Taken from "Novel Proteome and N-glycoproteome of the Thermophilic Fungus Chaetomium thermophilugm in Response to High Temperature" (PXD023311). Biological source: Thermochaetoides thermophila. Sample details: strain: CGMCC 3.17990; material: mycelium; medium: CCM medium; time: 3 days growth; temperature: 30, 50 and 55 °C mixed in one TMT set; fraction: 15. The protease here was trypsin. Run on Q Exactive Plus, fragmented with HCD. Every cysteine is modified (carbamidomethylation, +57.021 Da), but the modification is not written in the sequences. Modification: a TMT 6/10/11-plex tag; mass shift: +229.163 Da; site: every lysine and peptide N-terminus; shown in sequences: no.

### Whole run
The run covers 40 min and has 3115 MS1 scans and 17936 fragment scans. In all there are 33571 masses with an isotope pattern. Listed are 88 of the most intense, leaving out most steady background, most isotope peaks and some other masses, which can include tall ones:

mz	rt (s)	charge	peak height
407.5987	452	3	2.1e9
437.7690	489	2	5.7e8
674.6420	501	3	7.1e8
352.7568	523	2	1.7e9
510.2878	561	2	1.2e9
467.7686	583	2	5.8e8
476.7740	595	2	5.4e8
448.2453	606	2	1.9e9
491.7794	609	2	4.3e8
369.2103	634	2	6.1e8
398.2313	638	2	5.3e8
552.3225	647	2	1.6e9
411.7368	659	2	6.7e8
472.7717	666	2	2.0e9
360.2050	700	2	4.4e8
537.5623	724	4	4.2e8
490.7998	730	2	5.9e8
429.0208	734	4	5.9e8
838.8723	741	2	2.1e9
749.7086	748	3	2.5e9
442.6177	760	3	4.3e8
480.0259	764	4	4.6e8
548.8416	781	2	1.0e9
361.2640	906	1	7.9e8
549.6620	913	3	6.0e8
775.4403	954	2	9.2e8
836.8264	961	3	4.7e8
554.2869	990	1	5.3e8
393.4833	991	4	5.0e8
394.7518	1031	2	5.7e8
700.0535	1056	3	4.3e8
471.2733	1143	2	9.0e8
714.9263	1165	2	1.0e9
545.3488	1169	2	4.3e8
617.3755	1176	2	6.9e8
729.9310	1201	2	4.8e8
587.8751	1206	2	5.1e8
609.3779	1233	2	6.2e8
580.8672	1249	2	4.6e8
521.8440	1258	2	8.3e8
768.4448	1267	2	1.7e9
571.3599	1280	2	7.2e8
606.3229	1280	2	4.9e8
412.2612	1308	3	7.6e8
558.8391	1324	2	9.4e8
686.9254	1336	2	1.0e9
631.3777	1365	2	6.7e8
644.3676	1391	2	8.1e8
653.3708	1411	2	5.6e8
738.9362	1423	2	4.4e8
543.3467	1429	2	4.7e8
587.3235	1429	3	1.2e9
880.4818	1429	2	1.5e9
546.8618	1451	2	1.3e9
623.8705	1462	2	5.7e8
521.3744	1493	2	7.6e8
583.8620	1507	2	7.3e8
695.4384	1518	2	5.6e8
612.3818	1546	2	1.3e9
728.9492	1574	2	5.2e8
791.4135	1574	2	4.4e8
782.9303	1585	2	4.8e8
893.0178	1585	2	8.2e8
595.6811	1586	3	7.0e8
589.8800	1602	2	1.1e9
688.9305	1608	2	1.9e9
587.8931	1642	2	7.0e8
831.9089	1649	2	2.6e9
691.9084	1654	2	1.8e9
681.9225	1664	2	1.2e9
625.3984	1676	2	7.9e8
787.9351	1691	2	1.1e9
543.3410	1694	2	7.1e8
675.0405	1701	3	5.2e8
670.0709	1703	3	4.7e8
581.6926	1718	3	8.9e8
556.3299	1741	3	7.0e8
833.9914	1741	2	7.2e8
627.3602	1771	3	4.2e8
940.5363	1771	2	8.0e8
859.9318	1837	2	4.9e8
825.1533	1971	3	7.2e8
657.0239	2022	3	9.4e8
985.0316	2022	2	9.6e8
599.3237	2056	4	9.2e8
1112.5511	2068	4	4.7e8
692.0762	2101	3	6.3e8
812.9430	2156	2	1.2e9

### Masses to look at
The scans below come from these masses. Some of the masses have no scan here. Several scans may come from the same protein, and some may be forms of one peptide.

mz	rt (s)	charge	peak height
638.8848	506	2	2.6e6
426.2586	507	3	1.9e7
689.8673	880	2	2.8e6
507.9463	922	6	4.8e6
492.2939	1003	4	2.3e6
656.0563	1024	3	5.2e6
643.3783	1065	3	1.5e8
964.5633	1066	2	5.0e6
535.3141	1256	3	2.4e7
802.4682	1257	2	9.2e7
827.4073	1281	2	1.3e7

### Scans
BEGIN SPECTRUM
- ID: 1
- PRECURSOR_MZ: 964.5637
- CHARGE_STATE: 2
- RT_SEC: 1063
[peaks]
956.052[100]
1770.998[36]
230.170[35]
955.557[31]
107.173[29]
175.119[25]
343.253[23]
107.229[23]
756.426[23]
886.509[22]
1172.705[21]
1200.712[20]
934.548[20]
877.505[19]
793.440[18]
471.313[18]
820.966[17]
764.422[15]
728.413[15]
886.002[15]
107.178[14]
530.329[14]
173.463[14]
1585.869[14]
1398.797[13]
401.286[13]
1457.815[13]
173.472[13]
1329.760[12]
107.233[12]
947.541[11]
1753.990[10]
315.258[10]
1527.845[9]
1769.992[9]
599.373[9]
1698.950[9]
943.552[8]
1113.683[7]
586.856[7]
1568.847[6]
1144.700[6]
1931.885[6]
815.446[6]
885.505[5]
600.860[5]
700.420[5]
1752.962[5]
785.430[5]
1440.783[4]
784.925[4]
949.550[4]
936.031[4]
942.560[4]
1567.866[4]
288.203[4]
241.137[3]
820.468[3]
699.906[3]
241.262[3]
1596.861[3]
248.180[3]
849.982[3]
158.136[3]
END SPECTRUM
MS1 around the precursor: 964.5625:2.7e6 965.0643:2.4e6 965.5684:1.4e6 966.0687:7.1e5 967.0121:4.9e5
Labelled peaks:
y1 +R	175.119
y2 +L	288.203
y3 +I	401.286
y4 +E	530.329
y6 +PE	756.426
y7 +K	1113.683
y8 +S	1200.712
y8++	600.860
y9 +E	1329.760
y10 +Q	1457.815
y11 +Q	1585.869
y11++	793.440
b1 +L	343.253
b2 +Q	471.313
b3 +Q	599.373
b4 +E	728.413
b5 +S	815.446
b6 +K	1172.705
b6++	586.856
b8 +PE	1398.797
b8++	699.906
b9 +E	1527.845
b9++	764.422
b10++ +I	820.966
b11++ +L	877.505
y10-NH3	1440.783
y11-H2O	1567.866
y11-NH3	1568.847
y11-NH3++	784.925
a1	315.258
a4	700.420
precursor-H2O++	955.557
precursor-NH3++	956.052
cleaved tag	230.170
y11-NH3++ M+1	785.430
Proposed sequence: LQQESKPEEILR - 99%

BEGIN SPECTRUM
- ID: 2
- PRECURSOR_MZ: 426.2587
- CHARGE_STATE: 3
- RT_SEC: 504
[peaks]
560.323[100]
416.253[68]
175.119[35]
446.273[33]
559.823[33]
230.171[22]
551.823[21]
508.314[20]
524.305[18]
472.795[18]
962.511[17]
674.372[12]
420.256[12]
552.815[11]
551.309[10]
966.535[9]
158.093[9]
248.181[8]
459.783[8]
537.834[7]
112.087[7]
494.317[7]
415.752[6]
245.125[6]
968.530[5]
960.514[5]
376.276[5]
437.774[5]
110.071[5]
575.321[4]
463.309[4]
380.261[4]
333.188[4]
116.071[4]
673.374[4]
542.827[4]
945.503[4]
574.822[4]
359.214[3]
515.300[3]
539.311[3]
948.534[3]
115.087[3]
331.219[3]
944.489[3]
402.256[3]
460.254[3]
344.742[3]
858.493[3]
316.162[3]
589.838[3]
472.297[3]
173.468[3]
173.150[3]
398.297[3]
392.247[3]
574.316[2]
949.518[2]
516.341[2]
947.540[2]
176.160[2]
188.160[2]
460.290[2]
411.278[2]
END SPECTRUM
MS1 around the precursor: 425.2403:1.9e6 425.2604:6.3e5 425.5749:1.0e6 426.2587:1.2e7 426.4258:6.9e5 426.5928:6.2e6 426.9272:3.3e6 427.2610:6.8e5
Labelled peaks:
y1 +R	175.119
y3 +AS	333.188
y4 +I	446.273
y6++ +KD	459.783
b1 +E	359.214
b3++ +KD	416.253
b4++ +I	472.795
b5++ +A	508.314
y1-NH3	158.093
y2-NH3	245.125
y3-NH3	316.162
b6-H2O++	542.827
a1	331.219
precursor-H2O+++	420.256
imm. R-NH3	112.087
cleaved tag	230.171
Proposed sequence: EKDIASR - 95%

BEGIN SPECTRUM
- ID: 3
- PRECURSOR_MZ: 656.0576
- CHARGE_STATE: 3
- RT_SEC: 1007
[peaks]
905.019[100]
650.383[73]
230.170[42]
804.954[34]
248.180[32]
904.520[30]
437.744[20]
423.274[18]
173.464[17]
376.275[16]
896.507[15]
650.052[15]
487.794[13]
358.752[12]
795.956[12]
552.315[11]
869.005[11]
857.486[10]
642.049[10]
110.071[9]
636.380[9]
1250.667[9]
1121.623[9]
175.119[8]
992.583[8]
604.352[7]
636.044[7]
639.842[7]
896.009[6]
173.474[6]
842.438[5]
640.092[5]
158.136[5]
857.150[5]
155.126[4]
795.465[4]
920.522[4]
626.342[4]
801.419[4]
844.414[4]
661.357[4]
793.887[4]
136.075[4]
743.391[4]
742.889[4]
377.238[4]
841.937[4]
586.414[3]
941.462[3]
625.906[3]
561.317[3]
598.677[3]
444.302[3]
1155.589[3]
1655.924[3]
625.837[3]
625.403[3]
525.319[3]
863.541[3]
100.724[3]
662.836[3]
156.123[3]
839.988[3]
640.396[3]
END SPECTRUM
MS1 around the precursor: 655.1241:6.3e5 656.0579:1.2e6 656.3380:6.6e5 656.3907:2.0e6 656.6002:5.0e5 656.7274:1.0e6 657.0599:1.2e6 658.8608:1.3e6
Labelled peaks:
y1 +K	376.275
y4++ +ALR	358.752
y5++ +E	423.274
y6++ +E	487.794
y7++ +E	552.315
y9++ +KE	795.465
b1 +F	377.238
b3 +KE	863.541
b4 +E	992.583
b5 +E	1121.623
b5++	561.317
b6 +E	1250.667
b6++	625.837
b7++ +A	661.357
b9++ +LR	795.956
precursor-H2O+++	650.052
precursor-NH3+++	650.383
cleaved tag	230.170
b6++ M+1	626.342
Proposed sequence: FKEEEEALRK - 99%

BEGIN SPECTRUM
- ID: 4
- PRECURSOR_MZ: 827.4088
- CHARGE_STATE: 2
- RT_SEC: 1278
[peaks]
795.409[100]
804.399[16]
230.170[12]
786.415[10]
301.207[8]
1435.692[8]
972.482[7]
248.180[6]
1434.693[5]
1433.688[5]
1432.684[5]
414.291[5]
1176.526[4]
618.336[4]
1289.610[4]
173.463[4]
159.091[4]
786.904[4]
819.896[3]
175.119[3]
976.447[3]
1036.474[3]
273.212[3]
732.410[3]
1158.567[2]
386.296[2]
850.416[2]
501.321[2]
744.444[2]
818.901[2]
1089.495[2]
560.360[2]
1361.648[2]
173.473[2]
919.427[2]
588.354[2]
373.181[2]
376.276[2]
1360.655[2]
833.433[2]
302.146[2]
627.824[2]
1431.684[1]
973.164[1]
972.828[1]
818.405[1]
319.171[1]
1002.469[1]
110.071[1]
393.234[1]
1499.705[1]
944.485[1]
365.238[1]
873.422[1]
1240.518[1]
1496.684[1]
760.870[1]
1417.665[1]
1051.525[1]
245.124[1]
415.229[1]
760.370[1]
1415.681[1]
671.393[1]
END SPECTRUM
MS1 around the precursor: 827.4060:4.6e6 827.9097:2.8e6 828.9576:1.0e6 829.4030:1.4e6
Labelled peaks:
y1 +R	175.119
y3 +GS	319.171
y5 +WL	618.336
y7 +GE	804.399
y8 +D	919.427
y11 +SSM[Oxidation]	1240.518
b1 +A	301.207
b2 +L	414.291
b3 +S	501.321
b4 +S	588.354
b6 +M[Oxidation]D	850.416
b8 +GE	1036.474
y2-NH3	245.124
y3-NH3	302.146
y4-NH3	415.229
y10-CH4SO	1089.495
y11-CH4SO	1176.526
y12-CH4SO	1289.610
b5-CH4SO	671.393
b6-CH4SO	786.415
b8-CH4SO	972.482
b9-CH4SO	1158.567
a1	273.212
a2	386.296
a4	560.360
precursor-CH4SO++	795.409
precursor-H2O++	818.405
precursor-NH3++	818.901
imm. W	159.091
cleaved tag	230.170
Proposed sequence: ALSSM[Oxidation]DGEWLGSR - 99%

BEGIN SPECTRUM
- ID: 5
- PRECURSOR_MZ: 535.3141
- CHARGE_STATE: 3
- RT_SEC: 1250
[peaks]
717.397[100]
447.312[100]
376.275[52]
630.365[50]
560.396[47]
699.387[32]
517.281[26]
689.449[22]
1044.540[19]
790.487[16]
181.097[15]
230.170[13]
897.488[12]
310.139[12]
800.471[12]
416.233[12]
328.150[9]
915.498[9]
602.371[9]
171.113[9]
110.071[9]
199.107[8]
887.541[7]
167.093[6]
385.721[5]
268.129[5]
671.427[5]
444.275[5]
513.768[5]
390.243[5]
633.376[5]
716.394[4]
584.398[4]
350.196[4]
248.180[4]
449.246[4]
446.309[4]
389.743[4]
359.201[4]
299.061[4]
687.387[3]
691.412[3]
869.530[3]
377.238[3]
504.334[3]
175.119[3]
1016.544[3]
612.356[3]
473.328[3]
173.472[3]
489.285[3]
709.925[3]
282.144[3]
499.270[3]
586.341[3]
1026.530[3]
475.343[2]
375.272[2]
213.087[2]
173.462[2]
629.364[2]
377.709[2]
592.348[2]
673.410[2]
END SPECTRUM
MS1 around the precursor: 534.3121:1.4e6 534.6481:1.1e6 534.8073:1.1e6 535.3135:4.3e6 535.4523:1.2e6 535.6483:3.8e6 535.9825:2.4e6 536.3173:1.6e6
Labelled peaks:
y1 +K	376.275
y2 +A	447.312
y3 +L	560.396
y5 +TE	790.487
y6 +P	887.541
y6++	444.275
b2 +AD	416.233
b3 +T	517.281
b4 +L	630.365
b5 +S	717.397
b7 +PT	915.498
b8 +E	1044.540
y4-H2O	671.427
y6-H2O	869.530
y9-NH3++	586.341
b3-H2O	499.270
b4-H2O	612.356
b5-H2O	699.387
b7-H2O	897.488
b8-H2O	1026.530
a3	489.285
a4	602.371
a8	1016.544
int. PT-CO	171.113
int. PT-H2O	181.097
int. PT	199.107
int. PTE-H2O	310.139
int. PTE	328.150
cleaved tag	230.170
Proposed sequence: ADTLSPTELAK - 99%

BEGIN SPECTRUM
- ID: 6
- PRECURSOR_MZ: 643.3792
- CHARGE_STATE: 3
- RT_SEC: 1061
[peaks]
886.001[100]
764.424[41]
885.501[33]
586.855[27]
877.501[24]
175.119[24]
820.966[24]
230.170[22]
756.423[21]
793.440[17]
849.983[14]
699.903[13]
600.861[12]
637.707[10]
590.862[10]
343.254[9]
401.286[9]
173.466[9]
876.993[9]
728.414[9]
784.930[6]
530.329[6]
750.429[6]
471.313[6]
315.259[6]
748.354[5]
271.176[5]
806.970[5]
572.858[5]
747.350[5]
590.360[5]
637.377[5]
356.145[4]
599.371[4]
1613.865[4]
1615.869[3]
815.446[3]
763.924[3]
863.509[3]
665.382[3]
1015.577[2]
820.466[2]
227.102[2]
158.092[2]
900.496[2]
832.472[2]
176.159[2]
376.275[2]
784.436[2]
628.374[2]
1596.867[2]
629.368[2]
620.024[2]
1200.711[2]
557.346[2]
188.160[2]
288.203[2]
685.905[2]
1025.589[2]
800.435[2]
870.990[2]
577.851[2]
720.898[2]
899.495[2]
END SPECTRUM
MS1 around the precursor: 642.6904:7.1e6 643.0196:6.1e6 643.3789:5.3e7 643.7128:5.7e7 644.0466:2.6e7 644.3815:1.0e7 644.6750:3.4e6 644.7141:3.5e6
Same neutral mass as scan 1, at another charge and at about the same time. Shared peaks include that scan's y1, y2, y3, y4, y6, y8, y8++ and y11++.
Labelled peaks:
y1 +R	175.119
y2 +L	288.203
y3 +I	401.286
y4 +E	530.329
y6 +PE	756.423
y7++ +K	557.346
y8 +S	1200.711
y8++	600.861
y9++ +E	665.382
y11++ +QQ	793.440
b1 +L	343.254
b2 +Q	471.313
b3 +Q	599.371
b4 +E	728.414
b5 +S	815.446
b6++ +K	586.855
b8++ +PE	699.903
b9++ +E	764.424
b10++ +I	820.966
b11++ +L	877.501
y1-NH3	158.092
y2-NH3	271.176
y10-NH3++	720.898
y11-H2O++	784.436
y11-NH3++	784.930
b6-H2O++	577.851
a1	315.259
precursor-H2O+++	637.377
precursor-NH3+++	637.707
int. PE	227.102
int. PEE	356.145
cleaved tag	230.170
Proposed sequence: LQQESKPEEILR - 99%

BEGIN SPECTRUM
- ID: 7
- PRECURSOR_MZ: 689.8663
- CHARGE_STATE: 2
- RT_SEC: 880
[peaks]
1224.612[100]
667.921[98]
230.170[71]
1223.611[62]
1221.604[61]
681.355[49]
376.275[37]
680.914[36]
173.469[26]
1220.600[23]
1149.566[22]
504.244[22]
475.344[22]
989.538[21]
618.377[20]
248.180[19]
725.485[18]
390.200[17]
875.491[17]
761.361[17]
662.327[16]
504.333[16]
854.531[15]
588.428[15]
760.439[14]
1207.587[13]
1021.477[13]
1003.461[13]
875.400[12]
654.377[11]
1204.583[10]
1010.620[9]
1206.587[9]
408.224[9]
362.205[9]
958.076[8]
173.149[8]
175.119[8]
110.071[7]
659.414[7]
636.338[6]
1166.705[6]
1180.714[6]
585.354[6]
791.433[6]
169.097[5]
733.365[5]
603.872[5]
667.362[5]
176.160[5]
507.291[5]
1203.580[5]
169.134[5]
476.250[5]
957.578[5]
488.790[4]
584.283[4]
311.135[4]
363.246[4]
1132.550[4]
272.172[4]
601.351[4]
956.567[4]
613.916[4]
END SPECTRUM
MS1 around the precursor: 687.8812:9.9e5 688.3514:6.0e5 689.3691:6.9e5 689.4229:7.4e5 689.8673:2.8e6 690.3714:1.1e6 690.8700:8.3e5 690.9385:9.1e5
Labelled peaks:
y1 +K	376.275
y2 +Q	504.333
y3 +N	618.377
y5 +WA	875.491
y6 +N	989.538
b1 +C	390.200
b2 +N	504.244
b4 +WA	761.361
b5 +N	875.400
b6 +Q	1003.461
y3-NH3	601.351
a1	362.205
a2	476.250
a3	662.327
a4	733.365
precursor-NH3++	681.355
cleaved tag	230.170
Proposed sequence: CNWANQK - 99%

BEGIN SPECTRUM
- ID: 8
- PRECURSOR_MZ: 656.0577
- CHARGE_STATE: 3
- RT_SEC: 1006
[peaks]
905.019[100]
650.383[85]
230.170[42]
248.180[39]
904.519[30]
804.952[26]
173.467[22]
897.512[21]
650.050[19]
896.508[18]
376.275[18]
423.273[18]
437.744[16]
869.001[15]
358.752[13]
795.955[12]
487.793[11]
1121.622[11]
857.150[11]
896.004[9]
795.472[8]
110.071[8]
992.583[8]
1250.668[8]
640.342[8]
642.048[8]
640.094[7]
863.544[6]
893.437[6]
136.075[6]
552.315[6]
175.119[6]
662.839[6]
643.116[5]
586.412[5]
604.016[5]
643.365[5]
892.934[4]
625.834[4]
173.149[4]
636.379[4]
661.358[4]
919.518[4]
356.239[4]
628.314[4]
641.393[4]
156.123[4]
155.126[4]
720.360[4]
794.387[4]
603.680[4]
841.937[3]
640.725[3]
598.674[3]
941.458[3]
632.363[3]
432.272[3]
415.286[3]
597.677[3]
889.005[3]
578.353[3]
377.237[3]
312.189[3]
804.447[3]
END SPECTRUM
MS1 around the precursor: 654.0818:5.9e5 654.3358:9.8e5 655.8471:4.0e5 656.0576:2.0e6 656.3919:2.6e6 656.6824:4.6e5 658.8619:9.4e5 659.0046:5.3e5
The same precursor as scan 3 and at about the same time. Shared peaks include scan 3's b7++, b9++, y1, y4++, y5++, y6++, y7++ and y9++.
Labelled peaks:
y1 +K	376.275
y4++ +ALR	358.752
y5++ +E	423.273
y6++ +E	487.793
y7++ +E	552.315
y9++ +KE	795.472
b1 +F	377.237
b3 +KE	863.544
b3++	432.272
b4 +E	992.583
b5 +E	1121.622
b6 +E	1250.668
b6++	625.834
b7++ +A	661.358
b9++ +LR	795.955
precursor-H2O+++	650.050
precursor-NH3+++	650.383
cleaved tag	230.170
Proposed sequence: FKEEEEALRK - 99%

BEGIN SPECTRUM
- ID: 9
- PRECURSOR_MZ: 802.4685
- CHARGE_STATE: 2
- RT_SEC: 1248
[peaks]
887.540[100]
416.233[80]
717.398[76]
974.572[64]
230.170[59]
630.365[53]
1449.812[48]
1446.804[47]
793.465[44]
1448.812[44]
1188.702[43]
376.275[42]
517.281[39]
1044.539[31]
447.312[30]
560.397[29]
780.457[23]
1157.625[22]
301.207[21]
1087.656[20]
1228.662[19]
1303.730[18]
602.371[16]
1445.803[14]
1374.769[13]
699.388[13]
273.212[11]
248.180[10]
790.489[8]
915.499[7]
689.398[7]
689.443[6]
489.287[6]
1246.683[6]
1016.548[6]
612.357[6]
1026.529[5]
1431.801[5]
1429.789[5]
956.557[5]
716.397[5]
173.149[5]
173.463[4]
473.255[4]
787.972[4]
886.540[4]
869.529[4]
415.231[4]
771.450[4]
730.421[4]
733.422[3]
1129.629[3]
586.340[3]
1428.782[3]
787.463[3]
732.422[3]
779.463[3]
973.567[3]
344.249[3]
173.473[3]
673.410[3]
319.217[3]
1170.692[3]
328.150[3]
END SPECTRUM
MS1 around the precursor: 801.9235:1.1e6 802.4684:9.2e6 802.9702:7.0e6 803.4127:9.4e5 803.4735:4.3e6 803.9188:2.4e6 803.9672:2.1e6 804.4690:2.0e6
Same neutral mass as scan 5, in a different charge state and at about the same time. Shared peaks include that scan's b5, b7, b8, y1, y2, y3, y5 and y6.
Labelled peaks:
y1 +K	376.275
y2 +A	447.312
y3 +L	560.397
y4 +E	689.443
y5 +T	790.489
y6 +P	887.540
y7 +S	974.572
y8 +L	1087.656
y9 +T	1188.702
y10 +D	1303.730
b1 +A	301.207
b2 +D	416.233
b3 +T	517.281
b4 +L	630.365
b5 +S	717.398
b7 +PT	915.499
b8 +E	1044.539
b9 +L	1157.625
b10 +A	1228.662
y6-H2O	869.529
y7-H2O	956.557
y9-H2O	1170.692
y9-NH3++	586.340
b4-H2O	612.357
b5-H2O	699.388
b8-H2O	1026.529
a1	273.212
a3	489.287
a4	602.371
a5	689.398
a8	1016.548
a9	1129.629
precursor-H2O++	793.465
int. PTE	328.150
cleaved tag	230.170
Proposed sequence: ADTLSPTELAK - 99%

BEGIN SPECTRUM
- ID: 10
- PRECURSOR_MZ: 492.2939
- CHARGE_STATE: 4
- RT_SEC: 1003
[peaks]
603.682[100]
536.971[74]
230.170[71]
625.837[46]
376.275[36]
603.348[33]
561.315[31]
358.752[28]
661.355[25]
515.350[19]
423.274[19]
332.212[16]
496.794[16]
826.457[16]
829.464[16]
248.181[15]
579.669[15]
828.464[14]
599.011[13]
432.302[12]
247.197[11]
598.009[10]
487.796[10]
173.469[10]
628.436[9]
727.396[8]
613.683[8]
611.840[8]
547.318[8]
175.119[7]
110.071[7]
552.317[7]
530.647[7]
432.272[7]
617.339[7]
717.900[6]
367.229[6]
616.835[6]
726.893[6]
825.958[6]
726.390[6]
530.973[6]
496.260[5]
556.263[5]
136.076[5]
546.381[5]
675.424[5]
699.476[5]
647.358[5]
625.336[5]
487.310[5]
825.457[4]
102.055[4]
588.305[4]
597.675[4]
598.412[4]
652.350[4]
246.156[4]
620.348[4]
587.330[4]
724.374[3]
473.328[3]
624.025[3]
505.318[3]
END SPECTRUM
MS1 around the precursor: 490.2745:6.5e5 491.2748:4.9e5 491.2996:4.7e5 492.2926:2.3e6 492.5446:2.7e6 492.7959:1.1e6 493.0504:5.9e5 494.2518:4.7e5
Same neutral mass as scan 3, at another charge and at about the same time. Recurring here: scan 3's b5++, b6++, b7++, y1, y4++, y5++, y6++ and y7++.
Labelled peaks:
y1 +K	376.275
y4++ +ALR	358.752
y5++ +E	423.274
y6++ +E	487.796
y7++ +E	552.317
y8++ +E	616.835
y9+++ +K	530.647
b3++ +FKE	432.272
b4++ +E	496.794
b5++ +E	561.315
b6++ +E	625.837
b7++ +A	661.355
b8++ +L	717.900
b9+++ +R	530.973
y2-NH3	515.350
y3-NH3	628.436
y4-NH3	699.476
b7-H2O++	652.350
imm. E	102.055
cleaved tag	230.170
y8++ M+1	617.339
Proposed sequence: FKEEEEALRK - 99%

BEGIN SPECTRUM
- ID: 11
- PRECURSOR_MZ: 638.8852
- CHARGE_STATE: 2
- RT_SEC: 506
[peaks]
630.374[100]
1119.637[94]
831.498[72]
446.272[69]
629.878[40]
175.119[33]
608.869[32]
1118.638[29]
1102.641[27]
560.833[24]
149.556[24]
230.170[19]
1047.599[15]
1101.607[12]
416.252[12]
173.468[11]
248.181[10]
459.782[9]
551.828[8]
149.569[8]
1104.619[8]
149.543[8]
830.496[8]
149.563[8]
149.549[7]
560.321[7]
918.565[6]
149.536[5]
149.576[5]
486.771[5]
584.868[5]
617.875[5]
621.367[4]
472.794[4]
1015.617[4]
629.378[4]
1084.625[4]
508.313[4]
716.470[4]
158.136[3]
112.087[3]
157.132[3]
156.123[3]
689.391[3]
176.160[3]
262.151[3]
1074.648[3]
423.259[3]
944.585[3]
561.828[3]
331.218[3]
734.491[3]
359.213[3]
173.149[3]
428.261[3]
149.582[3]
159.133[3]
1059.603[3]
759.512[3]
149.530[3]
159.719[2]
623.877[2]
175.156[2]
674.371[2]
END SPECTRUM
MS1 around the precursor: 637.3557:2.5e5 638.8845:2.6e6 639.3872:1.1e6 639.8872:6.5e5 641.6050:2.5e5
The same neutral mass as scan 2, in a different charge state and at about the same time. The peaks in common include scan 2's b1, b4++, b5++, y1, y4 and y6++.
Labelled peaks:
y1 +R	175.119
y2 +S	262.151
y4 +IA	446.272
y6 +KD	918.565
y6++	459.782
b1 +E	359.213
b2 +K	716.470
b3 +D	831.498
b4 +I	944.585
b4++	472.794
b5 +A	1015.617
b5++	508.313
b6 +S	1102.641
b6++	551.828
y4-H2O	428.261
a1	331.218
precursor-H2O++	629.878
precursor-NH3++	630.374
imm. R-NH3	112.087
cleaved tag	230.170
Proposed sequence: EKDIASR - 98%

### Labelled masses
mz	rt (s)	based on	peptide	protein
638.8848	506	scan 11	EKDIASR	Putative heat shock protein (G0SCQ6)
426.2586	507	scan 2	EKDIASR	Putative heat shock protein (G0SCQ6)
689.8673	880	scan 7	CNWANQK	Putative polyadenylated RNA protein (G0SFK3)
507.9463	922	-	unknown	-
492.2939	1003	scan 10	FKEEEEALRK	Putative GTP binding protein (G0SF92)
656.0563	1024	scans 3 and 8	FKEEEEALRK	Putative GTP binding protein (G0SF92)
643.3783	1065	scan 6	LQQESKPEEILR	Putative heat shock protein (G0SCQ6)
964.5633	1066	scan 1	LQQESKPEEILR	Putative heat shock protein (G0SCQ6)
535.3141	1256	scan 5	ADTLSPTELAK	Putative GTP binding protein (G0SF92)
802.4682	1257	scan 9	ADTLSPTELAK	Putative GTP binding protein (G0SF92)
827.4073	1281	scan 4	ALSSM[Oxidation]DGEWLGSR	Putative polyadenylated RNA protein (G0SFK3)

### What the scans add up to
- Scans 1, 2, 6 and 11: 2 peptides of Putative heat shock protein (CTHT_0058070, G0SCQ6, Chaetomium thermophilum). These scans cover residues 324-335 and 353-359 of its 802 residues.
- Scans 3, 5, 8, 9 and 10: 2 peptides of Putative GTP binding protein (CTHT_0061230, G0SF92, Chaetomium thermophilum). These scans cover residues 179-189 and 317-326 of its 385 residues.
- Scans 4 and 7: 2 peptides of Putative polyadenylated RNA protein (CTHT_0071140, G0SFK3, Chaetomium thermophilum). These scans cover residues 240-252 and 256-262 of its 485 residues.